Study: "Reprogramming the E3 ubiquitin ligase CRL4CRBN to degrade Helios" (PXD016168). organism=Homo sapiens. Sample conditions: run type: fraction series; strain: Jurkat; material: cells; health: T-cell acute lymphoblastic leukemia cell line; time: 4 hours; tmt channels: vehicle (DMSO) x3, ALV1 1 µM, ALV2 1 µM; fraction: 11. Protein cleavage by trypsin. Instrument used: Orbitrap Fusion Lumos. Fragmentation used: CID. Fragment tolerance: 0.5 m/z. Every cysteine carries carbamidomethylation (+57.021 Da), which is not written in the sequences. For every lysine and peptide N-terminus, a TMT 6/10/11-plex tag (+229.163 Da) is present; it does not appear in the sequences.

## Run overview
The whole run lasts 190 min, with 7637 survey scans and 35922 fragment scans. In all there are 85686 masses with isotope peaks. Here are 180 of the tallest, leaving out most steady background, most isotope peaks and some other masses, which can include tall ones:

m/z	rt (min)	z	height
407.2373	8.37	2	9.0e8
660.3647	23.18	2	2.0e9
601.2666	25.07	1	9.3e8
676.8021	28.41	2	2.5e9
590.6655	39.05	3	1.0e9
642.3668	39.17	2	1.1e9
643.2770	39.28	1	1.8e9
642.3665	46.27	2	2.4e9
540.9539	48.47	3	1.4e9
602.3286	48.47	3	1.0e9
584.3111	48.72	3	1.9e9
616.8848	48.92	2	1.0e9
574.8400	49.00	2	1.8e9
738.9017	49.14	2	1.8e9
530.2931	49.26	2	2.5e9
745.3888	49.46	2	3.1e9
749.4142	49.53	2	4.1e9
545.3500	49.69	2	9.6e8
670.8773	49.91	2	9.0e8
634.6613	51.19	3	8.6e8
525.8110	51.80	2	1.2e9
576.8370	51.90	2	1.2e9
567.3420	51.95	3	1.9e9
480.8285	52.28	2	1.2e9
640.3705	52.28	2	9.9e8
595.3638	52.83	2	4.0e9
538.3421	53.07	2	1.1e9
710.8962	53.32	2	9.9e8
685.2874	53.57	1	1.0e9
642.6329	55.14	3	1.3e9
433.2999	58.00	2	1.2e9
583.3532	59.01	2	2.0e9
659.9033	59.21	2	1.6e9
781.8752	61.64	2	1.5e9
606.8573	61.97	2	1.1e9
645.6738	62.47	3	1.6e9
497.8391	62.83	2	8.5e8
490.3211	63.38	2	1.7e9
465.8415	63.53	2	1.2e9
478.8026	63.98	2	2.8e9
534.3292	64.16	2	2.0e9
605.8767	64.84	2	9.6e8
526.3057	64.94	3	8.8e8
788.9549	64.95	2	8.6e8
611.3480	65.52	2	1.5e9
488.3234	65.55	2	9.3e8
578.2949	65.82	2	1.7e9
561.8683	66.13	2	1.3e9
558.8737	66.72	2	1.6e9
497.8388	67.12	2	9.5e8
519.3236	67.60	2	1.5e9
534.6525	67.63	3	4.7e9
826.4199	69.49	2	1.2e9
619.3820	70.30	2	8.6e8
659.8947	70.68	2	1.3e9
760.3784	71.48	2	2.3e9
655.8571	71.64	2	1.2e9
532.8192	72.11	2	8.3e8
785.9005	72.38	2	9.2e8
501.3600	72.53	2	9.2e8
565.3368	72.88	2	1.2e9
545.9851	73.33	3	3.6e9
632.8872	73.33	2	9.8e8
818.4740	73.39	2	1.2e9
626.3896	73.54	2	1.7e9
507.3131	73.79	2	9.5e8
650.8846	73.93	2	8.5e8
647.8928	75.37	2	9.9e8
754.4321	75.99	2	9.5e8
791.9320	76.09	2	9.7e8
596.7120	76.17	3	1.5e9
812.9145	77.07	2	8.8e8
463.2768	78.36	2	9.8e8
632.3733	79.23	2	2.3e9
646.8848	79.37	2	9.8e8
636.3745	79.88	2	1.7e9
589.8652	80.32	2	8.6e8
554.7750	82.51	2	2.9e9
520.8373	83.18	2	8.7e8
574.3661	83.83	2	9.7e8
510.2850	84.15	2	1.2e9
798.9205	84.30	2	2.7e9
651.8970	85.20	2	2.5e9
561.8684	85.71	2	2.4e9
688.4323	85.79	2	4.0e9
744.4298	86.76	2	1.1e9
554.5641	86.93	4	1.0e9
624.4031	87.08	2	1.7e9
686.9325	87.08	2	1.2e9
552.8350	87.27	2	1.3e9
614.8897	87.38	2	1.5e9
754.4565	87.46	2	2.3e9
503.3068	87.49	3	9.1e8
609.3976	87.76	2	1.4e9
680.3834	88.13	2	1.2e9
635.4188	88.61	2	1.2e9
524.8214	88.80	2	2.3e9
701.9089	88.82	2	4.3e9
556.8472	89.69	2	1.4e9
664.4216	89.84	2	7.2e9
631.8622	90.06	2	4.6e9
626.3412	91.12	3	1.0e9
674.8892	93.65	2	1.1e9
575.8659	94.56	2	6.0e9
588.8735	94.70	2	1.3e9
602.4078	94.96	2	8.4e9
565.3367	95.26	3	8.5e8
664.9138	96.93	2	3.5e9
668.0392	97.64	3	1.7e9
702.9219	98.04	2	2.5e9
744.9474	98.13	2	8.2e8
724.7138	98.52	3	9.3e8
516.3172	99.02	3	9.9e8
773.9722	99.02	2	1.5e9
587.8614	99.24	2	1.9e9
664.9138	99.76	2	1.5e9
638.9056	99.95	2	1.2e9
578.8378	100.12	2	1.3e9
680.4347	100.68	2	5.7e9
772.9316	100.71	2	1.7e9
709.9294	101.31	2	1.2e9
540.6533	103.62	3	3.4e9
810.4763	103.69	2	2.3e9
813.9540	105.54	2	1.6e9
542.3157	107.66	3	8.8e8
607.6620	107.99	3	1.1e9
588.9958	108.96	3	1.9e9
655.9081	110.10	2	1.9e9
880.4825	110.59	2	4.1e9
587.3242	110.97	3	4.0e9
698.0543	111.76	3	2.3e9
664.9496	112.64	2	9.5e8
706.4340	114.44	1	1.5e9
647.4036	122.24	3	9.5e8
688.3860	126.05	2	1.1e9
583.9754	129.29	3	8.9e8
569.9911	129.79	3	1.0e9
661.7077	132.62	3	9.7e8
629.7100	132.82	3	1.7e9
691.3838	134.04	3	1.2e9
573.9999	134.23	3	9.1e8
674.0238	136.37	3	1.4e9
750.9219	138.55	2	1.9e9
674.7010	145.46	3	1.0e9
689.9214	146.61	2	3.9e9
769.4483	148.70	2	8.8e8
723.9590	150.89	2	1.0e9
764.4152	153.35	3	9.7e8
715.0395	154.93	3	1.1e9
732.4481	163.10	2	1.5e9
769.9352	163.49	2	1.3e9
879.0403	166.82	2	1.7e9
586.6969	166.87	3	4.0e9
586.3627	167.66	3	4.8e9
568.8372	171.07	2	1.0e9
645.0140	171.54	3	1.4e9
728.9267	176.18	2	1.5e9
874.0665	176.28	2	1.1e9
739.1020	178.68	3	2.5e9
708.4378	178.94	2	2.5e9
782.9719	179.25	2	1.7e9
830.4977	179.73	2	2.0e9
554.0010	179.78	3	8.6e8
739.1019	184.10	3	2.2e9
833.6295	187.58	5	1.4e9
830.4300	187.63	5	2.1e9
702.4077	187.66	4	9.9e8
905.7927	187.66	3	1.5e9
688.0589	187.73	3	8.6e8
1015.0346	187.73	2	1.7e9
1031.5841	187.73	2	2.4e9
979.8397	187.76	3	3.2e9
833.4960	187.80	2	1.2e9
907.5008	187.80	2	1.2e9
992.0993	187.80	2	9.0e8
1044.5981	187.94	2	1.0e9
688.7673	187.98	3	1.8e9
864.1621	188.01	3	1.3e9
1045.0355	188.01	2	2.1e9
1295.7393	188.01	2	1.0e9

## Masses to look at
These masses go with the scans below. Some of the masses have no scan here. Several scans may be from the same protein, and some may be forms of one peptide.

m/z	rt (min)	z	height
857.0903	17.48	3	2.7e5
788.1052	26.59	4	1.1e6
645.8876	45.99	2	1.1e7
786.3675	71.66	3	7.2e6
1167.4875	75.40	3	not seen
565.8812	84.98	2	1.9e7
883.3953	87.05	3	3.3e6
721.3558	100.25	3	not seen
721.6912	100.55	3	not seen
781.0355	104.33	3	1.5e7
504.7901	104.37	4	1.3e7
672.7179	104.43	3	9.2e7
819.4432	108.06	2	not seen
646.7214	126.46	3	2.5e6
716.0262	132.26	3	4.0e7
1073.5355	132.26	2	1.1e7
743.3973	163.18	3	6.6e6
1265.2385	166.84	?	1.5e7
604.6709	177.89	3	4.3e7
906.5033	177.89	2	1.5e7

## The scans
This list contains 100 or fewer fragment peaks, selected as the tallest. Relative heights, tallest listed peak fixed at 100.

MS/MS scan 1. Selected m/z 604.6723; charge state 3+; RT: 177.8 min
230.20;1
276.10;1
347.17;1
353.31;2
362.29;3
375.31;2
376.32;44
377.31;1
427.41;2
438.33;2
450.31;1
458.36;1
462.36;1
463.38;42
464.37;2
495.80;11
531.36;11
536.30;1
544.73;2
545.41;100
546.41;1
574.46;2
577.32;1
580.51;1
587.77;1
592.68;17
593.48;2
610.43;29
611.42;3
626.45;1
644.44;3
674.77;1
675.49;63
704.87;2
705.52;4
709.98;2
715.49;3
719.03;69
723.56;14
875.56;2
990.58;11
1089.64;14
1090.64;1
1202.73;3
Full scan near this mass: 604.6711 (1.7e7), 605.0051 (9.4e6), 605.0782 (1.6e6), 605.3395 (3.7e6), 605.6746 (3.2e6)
Assignment: LDSVACDVLFSK
Chance of being right: 99%
Other contenders: nothing close
From: E3 ubiquitin-protein ligase UBR4 (UBR4, Q5T4S7)
Peaks accounted for: 376.32: y1, 463.38: y2, 610.43: y3, 723.56: y4, 362.29: y4^2, 644.44: b4, 715.49: b5, 875.56: b6, 990.58: b7, 495.80: b7^2, 1089.64: b8, 1202.73: b9, 675.49: b10^2, 719.03: b11^2, 705.52: y4-H2O, 545.41: b3 or b8^2, 377.31: y1 13C, 464.37: y2 13C, 611.42: y3 13C, 1090.64: b8 13C

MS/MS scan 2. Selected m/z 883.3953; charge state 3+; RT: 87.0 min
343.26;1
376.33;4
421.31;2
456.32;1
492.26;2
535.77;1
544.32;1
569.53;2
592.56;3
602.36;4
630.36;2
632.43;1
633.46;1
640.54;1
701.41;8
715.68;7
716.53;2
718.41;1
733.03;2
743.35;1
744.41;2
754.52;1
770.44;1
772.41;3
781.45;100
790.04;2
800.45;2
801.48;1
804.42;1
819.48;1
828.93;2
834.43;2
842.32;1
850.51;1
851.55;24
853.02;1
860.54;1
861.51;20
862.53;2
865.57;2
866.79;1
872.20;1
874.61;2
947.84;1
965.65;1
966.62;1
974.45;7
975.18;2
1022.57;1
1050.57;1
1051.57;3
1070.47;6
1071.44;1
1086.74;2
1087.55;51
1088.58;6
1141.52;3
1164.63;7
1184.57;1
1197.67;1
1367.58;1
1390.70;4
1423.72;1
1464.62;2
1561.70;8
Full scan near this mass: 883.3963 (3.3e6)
Assignment: MTPAACPEPPPEAPTEDDHDEL
Chance of being right: 99%
Other contenders: nothing close
From: Glucosidase 2 subunit beta (PRKCSH, P14314)
Peaks accounted for: 376.33: y3, 1070.47: y9, 1141.52: y10, 1367.58: y12, 1464.62: y13, 1561.70: y14, 781.45: y14^2, 974.45: y17^2, 701.41: b5, 861.51: b6, 1087.55: b8, 772.41: y14-H2O^2, 602.36: a4, 862.53: b6 13C, 1071.44: y9 13C, 1088.58: b8 13C

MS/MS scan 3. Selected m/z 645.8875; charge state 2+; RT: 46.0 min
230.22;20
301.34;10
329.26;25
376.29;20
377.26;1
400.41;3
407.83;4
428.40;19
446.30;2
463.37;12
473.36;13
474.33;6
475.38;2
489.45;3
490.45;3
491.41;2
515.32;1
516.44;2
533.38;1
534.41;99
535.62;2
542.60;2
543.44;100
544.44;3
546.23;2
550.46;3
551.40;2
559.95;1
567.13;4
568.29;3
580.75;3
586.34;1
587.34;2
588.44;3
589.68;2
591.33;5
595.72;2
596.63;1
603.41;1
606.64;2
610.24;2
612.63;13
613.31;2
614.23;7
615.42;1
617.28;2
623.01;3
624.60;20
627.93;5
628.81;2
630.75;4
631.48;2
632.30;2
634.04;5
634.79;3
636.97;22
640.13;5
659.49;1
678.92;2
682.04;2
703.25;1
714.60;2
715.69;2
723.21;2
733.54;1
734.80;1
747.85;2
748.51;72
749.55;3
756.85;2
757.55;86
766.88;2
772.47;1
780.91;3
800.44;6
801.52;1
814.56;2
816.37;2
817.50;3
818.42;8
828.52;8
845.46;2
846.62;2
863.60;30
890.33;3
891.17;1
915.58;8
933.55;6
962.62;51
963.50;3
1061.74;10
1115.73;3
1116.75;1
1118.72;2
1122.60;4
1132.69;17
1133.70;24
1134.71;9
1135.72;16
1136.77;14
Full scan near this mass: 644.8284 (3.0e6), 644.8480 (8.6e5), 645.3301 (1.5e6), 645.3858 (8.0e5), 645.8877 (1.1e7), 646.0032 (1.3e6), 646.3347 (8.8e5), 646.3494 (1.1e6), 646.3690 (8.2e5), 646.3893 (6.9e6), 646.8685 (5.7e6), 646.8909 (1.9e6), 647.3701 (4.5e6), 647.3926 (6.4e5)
Assignment: VVDVDASK
Chance of being right: 99%
Other contenders: nothing close
From: BCL-6 corepressor (BCOR, Q6W2J9)
Peaks accounted for: 376.29: y1, 463.37: y2, 534.41: y3, 748.51: y5, 863.60: y6, 962.62: y7, 329.26: b1, 428.40: b2, 543.44: b3, 757.55: b5, 828.52: b6, 915.58: b7, 516.44: y3-H2O, 631.48: y4-H2O, 624.60: b4-H2O, 301.34: a1, 400.41: a2, 636.97: prec-H2O^2, 377.26: y1 13C, 544.44: b3 13C, 749.55: y5 13C, 963.50: y7 13C

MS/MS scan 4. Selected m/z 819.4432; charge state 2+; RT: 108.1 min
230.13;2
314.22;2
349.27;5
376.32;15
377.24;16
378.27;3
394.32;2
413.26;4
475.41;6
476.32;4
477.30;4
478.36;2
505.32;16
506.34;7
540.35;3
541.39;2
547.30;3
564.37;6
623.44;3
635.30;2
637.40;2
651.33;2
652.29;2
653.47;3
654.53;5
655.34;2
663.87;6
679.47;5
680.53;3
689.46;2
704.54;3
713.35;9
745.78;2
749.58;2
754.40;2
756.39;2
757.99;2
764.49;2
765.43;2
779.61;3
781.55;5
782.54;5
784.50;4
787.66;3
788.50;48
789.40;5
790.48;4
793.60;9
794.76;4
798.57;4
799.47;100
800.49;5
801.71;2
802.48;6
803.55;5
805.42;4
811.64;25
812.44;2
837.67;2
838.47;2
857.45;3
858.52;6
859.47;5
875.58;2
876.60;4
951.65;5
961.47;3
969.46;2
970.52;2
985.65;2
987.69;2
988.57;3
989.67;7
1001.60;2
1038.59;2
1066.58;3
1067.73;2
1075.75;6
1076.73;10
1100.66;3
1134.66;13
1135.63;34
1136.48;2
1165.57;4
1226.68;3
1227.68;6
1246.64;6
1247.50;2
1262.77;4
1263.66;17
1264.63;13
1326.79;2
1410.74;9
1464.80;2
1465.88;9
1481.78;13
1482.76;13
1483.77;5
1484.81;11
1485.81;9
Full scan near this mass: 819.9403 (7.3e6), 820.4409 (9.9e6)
Assignment: FYLQGYCTK
Chance of being right: 90%
Other contenders: nothing close
From: Zinc finger CCCH domain-containing protein 6 (ZC3H6, P61129)
Peaks accounted for: 376.32: y1, 477.30: y2, 637.40: y3, 857.45: y5, 377.24: b1, 540.35: b2, 653.47: b3, 781.55: b4, 838.47: b5, 1001.60: b6, 1262.77: b8, 764.49: b4-NH3, 349.27: a1, 378.27: b1 13C

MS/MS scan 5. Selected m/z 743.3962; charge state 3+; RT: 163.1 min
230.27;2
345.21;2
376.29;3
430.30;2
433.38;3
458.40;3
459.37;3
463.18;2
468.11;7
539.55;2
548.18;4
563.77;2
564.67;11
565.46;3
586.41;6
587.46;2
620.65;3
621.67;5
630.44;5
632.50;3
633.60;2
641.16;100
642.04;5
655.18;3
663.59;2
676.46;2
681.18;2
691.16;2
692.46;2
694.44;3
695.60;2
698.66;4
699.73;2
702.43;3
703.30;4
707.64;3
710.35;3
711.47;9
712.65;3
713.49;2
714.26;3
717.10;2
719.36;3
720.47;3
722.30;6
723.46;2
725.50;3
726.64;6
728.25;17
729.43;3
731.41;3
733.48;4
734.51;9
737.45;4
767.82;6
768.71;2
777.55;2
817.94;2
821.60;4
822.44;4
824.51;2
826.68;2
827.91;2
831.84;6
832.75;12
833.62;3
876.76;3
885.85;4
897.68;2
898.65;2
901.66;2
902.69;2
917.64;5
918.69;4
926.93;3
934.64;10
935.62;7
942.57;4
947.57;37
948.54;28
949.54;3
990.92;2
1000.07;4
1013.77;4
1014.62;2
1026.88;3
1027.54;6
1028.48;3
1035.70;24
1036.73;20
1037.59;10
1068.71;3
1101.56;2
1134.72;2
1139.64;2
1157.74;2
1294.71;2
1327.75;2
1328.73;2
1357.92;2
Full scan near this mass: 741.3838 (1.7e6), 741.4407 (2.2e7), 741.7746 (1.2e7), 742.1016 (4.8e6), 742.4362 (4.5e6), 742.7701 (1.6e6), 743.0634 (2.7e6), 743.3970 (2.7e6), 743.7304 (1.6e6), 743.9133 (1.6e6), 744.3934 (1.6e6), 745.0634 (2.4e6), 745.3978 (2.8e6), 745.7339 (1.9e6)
Assignment: unknown

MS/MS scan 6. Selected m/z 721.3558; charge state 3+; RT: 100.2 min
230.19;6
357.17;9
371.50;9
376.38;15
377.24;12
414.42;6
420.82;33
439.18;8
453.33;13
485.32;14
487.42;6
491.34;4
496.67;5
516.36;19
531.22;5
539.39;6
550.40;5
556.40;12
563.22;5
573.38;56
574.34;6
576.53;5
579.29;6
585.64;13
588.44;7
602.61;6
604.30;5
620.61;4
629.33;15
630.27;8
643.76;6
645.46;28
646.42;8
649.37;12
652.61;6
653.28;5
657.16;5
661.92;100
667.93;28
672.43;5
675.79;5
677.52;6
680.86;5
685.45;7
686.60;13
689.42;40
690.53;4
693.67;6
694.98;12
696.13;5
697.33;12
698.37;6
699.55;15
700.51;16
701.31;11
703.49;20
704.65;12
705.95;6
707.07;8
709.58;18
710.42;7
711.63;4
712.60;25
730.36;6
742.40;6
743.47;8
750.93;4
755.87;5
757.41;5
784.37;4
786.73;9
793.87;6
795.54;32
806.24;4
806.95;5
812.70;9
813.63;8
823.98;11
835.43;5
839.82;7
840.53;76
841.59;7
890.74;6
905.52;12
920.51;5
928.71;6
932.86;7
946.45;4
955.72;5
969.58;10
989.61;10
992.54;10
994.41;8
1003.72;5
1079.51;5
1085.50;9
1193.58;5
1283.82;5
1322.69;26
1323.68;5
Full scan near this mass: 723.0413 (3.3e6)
Assignment: M(ox)PGNPYSSNEPGIGPLMR
Chance of being right: 99%
Other contenders: nothing close
From: E3 ubiquitin-protein ligase UBR4 (UBR4, Q5T4S7)
Peaks accounted for: 516.36: y4, 573.38: y5, 686.60: y6, 743.47: y7, 840.53: y8, 420.82: y8^2, 969.58: y9, 485.32: y9^2, 629.33: y12^2, 645.46: b4, 742.40: b5, 905.52: b6, 453.33: b6^2, 992.54: b7, 1079.51: b8, 1193.58: b9, 1322.69: b10, 661.92: b10^2, 795.54: b13^2, 823.98: b14^2, 994.41: b17^2, 556.40: y5-NH3, 574.34: y5 13C, 646.42: b4 13C, 841.59: y8 13C, 1323.68: b10 13C

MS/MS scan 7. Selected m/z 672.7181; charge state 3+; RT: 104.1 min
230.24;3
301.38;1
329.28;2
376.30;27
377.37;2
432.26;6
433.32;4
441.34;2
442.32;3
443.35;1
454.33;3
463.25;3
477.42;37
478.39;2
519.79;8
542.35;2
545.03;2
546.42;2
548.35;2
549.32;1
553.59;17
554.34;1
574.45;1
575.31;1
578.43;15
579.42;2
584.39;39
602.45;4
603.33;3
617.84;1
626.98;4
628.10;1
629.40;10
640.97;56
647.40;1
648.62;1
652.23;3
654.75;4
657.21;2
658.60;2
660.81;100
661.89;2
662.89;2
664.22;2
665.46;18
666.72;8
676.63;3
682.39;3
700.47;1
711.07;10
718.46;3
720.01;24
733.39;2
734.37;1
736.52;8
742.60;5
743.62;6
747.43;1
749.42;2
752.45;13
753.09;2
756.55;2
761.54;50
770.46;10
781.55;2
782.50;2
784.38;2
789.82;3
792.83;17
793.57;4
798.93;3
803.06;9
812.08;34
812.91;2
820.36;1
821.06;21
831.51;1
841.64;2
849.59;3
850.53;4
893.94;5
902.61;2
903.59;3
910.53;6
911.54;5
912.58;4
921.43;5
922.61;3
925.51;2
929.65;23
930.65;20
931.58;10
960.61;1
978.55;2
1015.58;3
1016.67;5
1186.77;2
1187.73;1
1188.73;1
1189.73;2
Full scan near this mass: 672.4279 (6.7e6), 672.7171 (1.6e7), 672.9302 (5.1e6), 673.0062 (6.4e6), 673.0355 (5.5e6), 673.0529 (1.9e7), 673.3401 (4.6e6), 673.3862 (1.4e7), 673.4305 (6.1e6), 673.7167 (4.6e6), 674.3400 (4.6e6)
Assignment: AEHASSLLELASTTK
Chance of being right: 99%
Other contenders: nothing close
From: E3 ubiquitin-protein ligase UBR4 (UBR4, Q5T4S7)
Peaks accounted for: 376.30: y1, 477.42: y2, 578.43: y3, 665.46: y4, 736.52: y5, 849.59: y6, 546.42: y8^2, 463.25: b7^2, 519.79: b8^2, 584.39: b9^2, 640.97: b10^2, 676.63: b11^2, 720.01: b12^2, 770.46: b13^2, 821.06: b14^2, 718.46: y5-H2O, 454.33: b7-H2O^2, 711.07: b12-H2O^2, 761.54: b13-H2O^2, 812.08: b14-H2O^2, 666.72: prec-H2O^3, 377.37: y1 13C, 478.39: y2 13C, 579.42: y3 13C

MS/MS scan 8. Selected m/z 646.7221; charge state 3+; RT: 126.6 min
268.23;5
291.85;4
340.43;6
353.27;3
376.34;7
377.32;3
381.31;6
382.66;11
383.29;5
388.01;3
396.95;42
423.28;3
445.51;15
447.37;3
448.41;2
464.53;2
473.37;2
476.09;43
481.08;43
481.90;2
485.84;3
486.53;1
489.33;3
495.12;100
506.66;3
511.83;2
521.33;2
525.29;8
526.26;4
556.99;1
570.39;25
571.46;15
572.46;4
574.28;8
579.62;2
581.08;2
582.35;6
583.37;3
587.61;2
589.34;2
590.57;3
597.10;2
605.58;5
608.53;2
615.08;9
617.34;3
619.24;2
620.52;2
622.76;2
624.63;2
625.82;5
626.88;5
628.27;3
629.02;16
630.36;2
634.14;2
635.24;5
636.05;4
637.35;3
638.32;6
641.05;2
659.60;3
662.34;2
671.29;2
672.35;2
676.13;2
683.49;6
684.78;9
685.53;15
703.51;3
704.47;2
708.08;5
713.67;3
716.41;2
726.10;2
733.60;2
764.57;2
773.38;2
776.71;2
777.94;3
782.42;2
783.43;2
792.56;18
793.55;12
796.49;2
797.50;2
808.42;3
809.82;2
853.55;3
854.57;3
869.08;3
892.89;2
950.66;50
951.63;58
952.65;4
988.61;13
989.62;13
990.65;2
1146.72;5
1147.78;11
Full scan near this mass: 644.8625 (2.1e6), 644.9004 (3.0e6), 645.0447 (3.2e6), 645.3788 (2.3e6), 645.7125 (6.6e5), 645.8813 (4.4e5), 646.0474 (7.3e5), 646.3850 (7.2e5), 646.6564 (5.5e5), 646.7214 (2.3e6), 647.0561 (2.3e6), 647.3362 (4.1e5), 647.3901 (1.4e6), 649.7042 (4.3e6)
Assignment: TGHGPLPVPGLLPAVQR
Chance of being right: 99%
Other contenders: nothing close
From: Zinc finger CCCH domain-containing protein 6 (ZC3H6, P61129)
Peaks accounted for: 570.39: y5, 683.49: y6, 796.49: y7, 853.55: y8, 950.66: y9, 476.09: y9^2, 1146.72: y11, 582.35: b4, 792.56: b6, 396.95: b6^2, 445.51: b7^2, 988.61: b8, 495.12: b8^2, 684.78: b12^2, 583.37: b4 13C

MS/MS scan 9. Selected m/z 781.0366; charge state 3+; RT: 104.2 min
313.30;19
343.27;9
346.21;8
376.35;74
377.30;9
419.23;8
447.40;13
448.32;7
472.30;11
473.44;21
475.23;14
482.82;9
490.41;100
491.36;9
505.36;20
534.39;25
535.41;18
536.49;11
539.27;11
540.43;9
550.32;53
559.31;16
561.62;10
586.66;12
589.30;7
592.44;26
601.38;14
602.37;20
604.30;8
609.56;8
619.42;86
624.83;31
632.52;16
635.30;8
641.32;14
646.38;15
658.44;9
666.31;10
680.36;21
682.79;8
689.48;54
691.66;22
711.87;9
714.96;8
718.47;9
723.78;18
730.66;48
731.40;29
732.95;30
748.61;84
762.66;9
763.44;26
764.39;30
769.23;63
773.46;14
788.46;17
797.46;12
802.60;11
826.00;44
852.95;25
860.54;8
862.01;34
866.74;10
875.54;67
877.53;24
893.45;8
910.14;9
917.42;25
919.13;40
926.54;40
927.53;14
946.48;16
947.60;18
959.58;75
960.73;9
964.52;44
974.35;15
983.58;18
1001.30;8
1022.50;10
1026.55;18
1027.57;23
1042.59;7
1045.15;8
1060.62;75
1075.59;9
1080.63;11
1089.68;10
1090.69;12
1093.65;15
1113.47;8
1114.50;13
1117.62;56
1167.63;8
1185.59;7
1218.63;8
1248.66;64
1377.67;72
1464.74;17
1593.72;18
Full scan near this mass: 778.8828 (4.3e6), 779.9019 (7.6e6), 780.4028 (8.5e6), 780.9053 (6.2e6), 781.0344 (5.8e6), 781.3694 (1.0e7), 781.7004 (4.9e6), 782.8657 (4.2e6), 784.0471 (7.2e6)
Assignment: LAEDDWTGMESEEENK
Chance of being right: 99%
Other contenders: nothing close
From: Snurportin-1 (SNUPN, O95149)
Peaks accounted for: 376.35: y1, 490.41: y2, 619.42: y3, 748.61: y4, 877.53: y5, 964.52: y6, 482.82: y6^2, 1093.65: y7, 641.32: y9^2, 343.27: b1, 658.44: b4, 773.46: b5, 959.58: b6, 1060.62: b7, 1117.62: b8, 559.31: b8^2, 1248.66: b9, 624.83: b9^2, 1377.67: b10, 689.48: b10^2, 1464.74: b11, 732.95: b11^2, 1593.72: b12, 797.46: b12^2, 862.01: b13^2, 926.54: b14^2, 983.58: b15^2, 601.38: y3-H2O, 602.37: y3-NH3, 731.40: y4-NH3, 860.54: y5-NH3, 1075.59: y7-H2O, 632.52: y9-H2O^2, 682.79: y10-H2O^2, 1042.59: b7-H2O, 550.32: b8-H2O^2, 680.36: b10-H2O^2, 788.46: b12-H2O^2, 852.95: b13-H2O^2, 917.42: b14-H2O^2, 377.30: y1 13C, 491.36: y2 13C, 960.73: b6 13C

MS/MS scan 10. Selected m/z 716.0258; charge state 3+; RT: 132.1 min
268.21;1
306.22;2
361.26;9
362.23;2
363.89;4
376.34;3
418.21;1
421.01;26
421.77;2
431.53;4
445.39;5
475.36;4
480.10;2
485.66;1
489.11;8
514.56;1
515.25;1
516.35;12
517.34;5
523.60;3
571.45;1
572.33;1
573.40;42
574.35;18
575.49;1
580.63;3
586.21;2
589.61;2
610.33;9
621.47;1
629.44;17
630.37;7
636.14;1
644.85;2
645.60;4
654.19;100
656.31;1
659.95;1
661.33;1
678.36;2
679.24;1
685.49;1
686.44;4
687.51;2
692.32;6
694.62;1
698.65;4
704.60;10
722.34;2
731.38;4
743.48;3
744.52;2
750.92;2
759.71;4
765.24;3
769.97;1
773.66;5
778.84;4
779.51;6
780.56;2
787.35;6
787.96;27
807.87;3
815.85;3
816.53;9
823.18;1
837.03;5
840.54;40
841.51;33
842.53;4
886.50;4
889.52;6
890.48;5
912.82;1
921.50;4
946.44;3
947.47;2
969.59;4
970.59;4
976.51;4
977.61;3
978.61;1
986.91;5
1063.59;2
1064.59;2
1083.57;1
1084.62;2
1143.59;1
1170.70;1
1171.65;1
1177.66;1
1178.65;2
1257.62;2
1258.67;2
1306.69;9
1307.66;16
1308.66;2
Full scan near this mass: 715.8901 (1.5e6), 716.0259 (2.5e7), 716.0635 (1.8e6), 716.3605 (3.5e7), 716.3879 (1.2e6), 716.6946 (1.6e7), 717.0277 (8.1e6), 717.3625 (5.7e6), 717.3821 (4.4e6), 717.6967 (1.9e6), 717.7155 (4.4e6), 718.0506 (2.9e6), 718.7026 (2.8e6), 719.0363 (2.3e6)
Relative to scan 6, this peptide measures about 15.99 Da lighter. The peaks in common include scan 6's y4, y5, y6, y7, y8, y8^2 and y9. Shifted by that mass: that scan's b4 to 629.44, b6 to 889.52, b7 to 976.51, b9 to 1177.66, b10 to 1306.69.
Assignment: MPGNPYSSNEPGIGPLMR
Chance of being right: 99%
Other contenders: nothing close
From: E3 ubiquitin-protein ligase UBR4 (UBR4, Q5T4S7)
Peaks accounted for: 306.22: y2, 516.35: y4, 573.40: y5, 686.44: y6, 743.48: y7, 840.54: y8, 421.01: y8^2, 969.59: y9, 1170.70: y11, 816.53: y15^2, 361.26: b1, 629.44: b4, 889.52: b6, 976.51: b7, 1177.66: b9, 1306.69: b10, 654.19: b10^2, 644.85: b10-H2O^2, 362.23: b1 13C, 517.34: y4 13C, 574.35: y5 13C, 630.37: b4 13C, 687.51: y6 13C, 744.52: y7 13C, 1171.65: y11 13C

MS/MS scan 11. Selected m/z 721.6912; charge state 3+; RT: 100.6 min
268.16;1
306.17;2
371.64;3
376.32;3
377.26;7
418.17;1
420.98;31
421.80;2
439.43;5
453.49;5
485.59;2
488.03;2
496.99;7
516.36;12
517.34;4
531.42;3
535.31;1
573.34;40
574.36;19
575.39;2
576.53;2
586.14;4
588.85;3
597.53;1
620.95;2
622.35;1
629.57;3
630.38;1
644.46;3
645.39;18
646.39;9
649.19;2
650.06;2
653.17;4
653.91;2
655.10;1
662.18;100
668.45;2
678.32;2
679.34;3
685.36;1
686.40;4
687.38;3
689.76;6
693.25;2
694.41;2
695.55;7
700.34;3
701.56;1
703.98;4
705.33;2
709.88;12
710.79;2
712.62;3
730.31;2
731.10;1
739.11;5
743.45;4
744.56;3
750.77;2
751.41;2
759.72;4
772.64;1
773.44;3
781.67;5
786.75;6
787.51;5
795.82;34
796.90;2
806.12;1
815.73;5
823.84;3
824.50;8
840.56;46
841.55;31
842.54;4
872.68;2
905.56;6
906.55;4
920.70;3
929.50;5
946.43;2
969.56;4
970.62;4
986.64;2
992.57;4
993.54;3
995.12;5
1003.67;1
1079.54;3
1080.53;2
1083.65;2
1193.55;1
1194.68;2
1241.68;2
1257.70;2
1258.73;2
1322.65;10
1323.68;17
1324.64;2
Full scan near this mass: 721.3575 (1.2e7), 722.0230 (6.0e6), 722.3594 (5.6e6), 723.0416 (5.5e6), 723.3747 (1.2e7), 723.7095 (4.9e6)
Assignment: M(ox)PGNPYSSN(deam)EPGIGPLMR
Chance of being right: 45%
Other contenders: M(ox)PGNPYSSNEPGIGPLMR isolated at M+1 45%; something unlisted 10%
From: E3 ubiquitin-protein ligase UBR4 (UBR4, Q5T4S7)
Peaks accounted for (best match): 516.36: y4, 573.34: y5, 686.40: y6, 743.45: y7, 840.56: y8, 420.98: y8^2, 969.56: y9, 377.26: b1, 531.42: b3, 645.39: b4, 905.56: b6, 992.57: b7, 1079.54: b8, 1194.68: b9, 1323.68: b10, 662.18: b10^2, 795.82: b13^2, 824.50: b14^2, 929.50: b16^2, 995.12: b17^2, 517.34: y4 13C, 574.36: y5 13C, 646.39: b4 13C, 841.55: y8 13C, 906.55: b6 13C, 993.54: b7 13C, 1080.53: b8 13C, 1324.64: b10 13C

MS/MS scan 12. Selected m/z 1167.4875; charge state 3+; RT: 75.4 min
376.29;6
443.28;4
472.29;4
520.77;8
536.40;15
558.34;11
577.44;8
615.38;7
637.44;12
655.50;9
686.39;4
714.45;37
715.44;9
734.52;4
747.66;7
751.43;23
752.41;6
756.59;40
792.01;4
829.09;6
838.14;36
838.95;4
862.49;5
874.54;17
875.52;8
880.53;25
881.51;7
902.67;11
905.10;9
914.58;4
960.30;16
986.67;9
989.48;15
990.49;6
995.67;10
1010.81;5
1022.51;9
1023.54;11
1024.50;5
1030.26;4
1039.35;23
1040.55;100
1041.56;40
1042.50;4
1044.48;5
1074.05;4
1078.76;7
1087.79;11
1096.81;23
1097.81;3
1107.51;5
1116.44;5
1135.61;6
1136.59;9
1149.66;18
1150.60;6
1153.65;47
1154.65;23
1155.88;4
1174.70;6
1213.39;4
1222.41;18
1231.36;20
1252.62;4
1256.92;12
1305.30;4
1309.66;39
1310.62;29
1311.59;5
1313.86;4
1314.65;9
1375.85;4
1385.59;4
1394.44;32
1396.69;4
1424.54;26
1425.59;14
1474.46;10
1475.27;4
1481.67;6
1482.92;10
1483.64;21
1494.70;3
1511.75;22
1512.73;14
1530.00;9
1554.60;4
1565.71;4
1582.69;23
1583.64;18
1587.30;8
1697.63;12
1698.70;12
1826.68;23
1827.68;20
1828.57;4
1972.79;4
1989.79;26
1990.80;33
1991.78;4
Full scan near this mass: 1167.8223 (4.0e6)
Assignment: VNDGVCDCCDGTDEYN(deam)SGVICENTCK
Chance of being right: 95%
Other contenders: nothing close
From: Glucosidase 2 subunit beta (PRKCSH, P14314)
Peaks accounted for: 376.29: y1, 536.40: y2, 637.44: y3, 751.43: y4, 880.53: y5, 1040.55: y6, 520.77: y6^2, 1153.65: y7, 577.44: y7^2, 1252.62: y8, 1309.66: y9, 1396.69: y10, 1511.75: y11, 756.59: y11^2, 838.14: y12^2, 902.67: y13^2, 960.30: y14^2, 1039.35: y16^2, 1256.92: y19^2, 1394.44: y21^2, 1530.00: y24^2, 443.28: b2, 558.34: b3, 615.38: b4, 714.45: b5, 874.54: b6, 989.48: b7, 1149.66: b8, 1424.54: b10, 1481.67: b11, 1582.69: b12, 1697.63: b13, 1826.68: b14, 1989.79: b15, 995.67: b15^2, 1174.70: b19^2, 1231.36: b20^2, 734.52: y4-NH3, 862.49: y5-H2O, 1022.51: y6-H2O, 1023.54: y6-NH3, 1135.61: y7-H2O, 1136.59: y7-NH3, 1494.70: y11-NH3, 1565.71: b12-NH3, 905.10: b14-H2O^2, 1972.79: b15-NH3, 986.67: b15-H2O^2, 655.50: y9^2 or b9^2, 1096.81: y17^2 or b17^2, 715.44: b5 13C, 752.41: y4 13C, 875.52: b6 13C, 881.51: y5 13C, 990.49: b7 13C, 1024.50: y6-NH3 13C, 1041.56: y6 13C, 1150.60: b8 13C, 1154.65: y7 13C, 1310.62: y9 13C, 1425.59: b10 13C, 1512.73: y11 13C, 1583.64: b12 13C, 1698.70: b13 13C, 1827.68: b14 13C, 1990.80: b15 13C

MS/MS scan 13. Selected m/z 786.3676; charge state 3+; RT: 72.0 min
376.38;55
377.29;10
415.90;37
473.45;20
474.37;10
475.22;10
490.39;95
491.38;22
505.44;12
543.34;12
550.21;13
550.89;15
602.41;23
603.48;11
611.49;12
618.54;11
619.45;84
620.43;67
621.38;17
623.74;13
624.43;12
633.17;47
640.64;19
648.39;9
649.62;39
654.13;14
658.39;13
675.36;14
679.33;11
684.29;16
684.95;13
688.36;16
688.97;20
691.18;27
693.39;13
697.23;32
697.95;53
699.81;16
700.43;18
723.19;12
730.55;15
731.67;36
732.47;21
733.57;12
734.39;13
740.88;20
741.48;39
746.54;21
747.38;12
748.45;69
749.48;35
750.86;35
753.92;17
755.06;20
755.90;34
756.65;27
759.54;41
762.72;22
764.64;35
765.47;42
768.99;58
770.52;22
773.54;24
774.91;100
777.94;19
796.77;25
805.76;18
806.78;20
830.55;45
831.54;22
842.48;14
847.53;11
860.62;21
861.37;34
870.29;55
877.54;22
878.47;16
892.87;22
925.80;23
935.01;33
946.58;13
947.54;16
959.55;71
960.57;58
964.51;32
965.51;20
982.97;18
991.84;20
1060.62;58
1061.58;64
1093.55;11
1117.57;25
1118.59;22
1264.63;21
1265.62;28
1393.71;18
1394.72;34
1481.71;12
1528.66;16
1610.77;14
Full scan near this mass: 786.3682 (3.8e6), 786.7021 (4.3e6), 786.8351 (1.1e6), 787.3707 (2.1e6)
Against scan 9, this peptide measures about 15.99 Da heavier. The peaks in common include scan 9's b8, y1, y2, y3, y4, y5, y6 and y7. Shifted by that mass, divided by the ion's charge: scan 9's b9 to 1264.63, b9^2 to 633.17, b10 to 1393.71, b10^2 to 697.23, b11^2 to 740.88.
Assignment: LAEDDWTGM(ox)ESEEENK
Chance of being right: 99%
Other contenders: nothing close
From: Snurportin-1 (SNUPN, O95149)
Peaks accounted for: 376.38: y1, 490.39: y2, 619.45: y3, 748.45: y4, 877.54: y5, 964.51: y6, 1093.55: y7, 649.62: y9^2, 699.81: y10^2, 543.34: b3, 658.39: b4, 773.54: b5, 959.55: b6, 1060.62: b7, 1117.57: b8, 1264.63: b9, 633.17: b9^2, 1393.71: b10, 697.23: b10^2, 740.88: b11^2, 805.76: b12^2, 870.29: b13^2, 602.41: y3-NH3, 946.58: y6-H2O, 947.54: y6-NH3, 688.36: b10-H2O^2, 377.29: y1 13C, 491.38: y2 13C, 603.48: y3-NH3 13C, 749.48: y4 13C, 965.51: y6 13C, 1118.59: b8 13C

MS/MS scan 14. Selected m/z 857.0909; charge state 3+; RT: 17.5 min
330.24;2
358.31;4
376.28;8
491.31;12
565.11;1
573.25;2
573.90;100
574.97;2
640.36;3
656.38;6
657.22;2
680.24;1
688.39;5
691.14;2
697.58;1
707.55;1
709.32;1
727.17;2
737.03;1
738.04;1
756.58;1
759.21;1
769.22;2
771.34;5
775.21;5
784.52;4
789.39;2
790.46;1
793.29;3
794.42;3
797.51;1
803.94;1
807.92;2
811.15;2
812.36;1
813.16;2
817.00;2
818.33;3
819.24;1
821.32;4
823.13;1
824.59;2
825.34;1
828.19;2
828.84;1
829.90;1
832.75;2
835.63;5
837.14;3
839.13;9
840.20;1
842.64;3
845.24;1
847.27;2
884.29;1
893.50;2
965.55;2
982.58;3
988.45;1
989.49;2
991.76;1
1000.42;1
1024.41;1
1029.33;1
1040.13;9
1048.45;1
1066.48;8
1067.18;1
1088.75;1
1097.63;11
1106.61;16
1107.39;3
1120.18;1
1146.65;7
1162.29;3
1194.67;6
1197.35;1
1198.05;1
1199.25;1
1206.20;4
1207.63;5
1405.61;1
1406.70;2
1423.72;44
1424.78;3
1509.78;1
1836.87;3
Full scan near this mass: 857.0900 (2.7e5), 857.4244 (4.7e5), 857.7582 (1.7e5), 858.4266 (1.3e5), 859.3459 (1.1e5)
Assignment: QPGQGSPTPDNDPGRETDDK
Chance of being right: 99%
Other contenders: nothing close
From: Zinc finger CCCH domain-containing protein 6 (ZC3H6, P61129)
Peaks accounted for: 376.28: y1, 491.31: y2, 1146.65: y8, 573.90: y8^2, 688.39: y10^2, 893.50: y14^2, 1106.61: y19^2, 640.36: b4, 784.52: b6, 982.58: b8, 1194.67: b10, 1423.72: b12, 1040.13: b18^2, 1406.70: b12-NH3, 1097.63: b19^2 or y19-H2O^2, 1424.78: b12 13C

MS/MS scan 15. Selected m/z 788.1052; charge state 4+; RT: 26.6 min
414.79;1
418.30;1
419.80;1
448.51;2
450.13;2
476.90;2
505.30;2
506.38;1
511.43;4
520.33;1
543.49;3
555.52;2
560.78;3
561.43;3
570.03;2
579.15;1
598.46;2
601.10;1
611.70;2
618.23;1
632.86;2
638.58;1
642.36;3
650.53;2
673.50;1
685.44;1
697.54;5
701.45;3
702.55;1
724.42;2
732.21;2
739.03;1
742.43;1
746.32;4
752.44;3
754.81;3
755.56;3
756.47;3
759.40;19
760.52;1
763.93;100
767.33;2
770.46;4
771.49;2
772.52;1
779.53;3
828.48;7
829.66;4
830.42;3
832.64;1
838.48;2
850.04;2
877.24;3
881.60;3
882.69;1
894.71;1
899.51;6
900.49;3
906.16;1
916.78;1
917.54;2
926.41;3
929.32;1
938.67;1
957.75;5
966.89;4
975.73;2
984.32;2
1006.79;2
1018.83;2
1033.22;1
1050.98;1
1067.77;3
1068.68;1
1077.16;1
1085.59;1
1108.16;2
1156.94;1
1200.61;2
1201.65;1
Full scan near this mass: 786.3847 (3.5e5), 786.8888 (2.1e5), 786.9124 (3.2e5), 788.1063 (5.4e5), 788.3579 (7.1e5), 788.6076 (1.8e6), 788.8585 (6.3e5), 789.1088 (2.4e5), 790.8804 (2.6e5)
Assignment: TSPADHGGSVGS(ph)ESGGSAVDSVAGEHSVSGR
Chance of being right: 50%
Other contenders: TSPADHGGS(ph)VGSESGGSAVDSVAGEHSVSGR 45%
From: E3 ubiquitin-protein ligase UBR4 (UBR4, Q5T4S7)
Peaks accounted for (best match): 505.30: y5, 642.36: y6, 828.48: y8, 899.51: y9, 1200.61: y12, 701.45: b5, 476.90: b8^2, 570.03: b10^2, 598.46: b11^2, 957.75: y21-H3PO4^2, 697.54: b13-H3PO4^2, 877.24: b18-H3PO4^2, 763.93: prec-H3PO4^4, 702.55: b5 13C, 829.66: y8 13C, 900.49: y9 13C, 1201.65: y12 13C

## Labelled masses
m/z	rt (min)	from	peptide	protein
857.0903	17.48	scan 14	QPGQGSPTPDNDPGRETDDK	ZC3H6
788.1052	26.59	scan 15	TSPADHGGSVGS(ph)ESGGSAVDSVAGEHSVSGR (site uncertain)	UBR4
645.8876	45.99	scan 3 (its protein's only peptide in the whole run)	VVDVDASK	BCOR (rests on one peptide)
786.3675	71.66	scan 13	LAEDDWTGM(ox)ESEEENK	SNUPN
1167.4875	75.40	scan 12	VNDGVCDCCDGTDEYN(deam)SGVICENTCK	PRKCSH
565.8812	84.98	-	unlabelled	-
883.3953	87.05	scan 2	MTPAACPEPPPEAPTEDDHDEL	PRKCSH
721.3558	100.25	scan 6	M(ox)PGNPYSSNEPGIGPLMR	UBR4
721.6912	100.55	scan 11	M(ox)PGNPYSSN(deam)EPGIGPLMR (uncertain)	UBR4
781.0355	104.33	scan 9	LAEDDWTGMESEEENK	SNUPN
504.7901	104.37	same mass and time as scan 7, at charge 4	AEHASSLLELASTTK	UBR4
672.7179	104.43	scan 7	AEHASSLLELASTTK	UBR4
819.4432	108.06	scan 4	FYLQGYCTK	ZC3H6
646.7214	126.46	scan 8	TGHGPLPVPGLLPAVQR	ZC3H6
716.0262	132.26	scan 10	MPGNPYSSNEPGIGPLMR	UBR4
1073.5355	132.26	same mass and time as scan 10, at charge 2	MPGNPYSSNEPGIGPLMR	UBR4
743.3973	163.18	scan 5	unlabelled	-
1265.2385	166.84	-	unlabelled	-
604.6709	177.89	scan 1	LDSVACDVLFSK	UBR4
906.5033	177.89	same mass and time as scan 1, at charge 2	LDSVACDVLFSK	UBR4

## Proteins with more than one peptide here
- Scans 1, 6, 7, 10, 11 and 15: 4 peptides of E3 ubiquitin-protein ligase UBR4 (UBR4, Q5T4S7). These scans cover residues 948-959, 1065-1079, 2884-2914 and 4367-4384 of its 5183 residues.
- Scans 2 and 12: 2 peptides of Glucosidase 2 subunit beta (PRKCSH, P14314). These scans cover residues 92-117 and 507-528 of its 528 residues.
- Scans 4, 8 and 14: 3 peptides of Zinc finger CCCH domain-containing protein 6 (ZC3H6, P61129). These scans cover residues 309-317, 650-666 and 1153-1172 of its 1189 residues.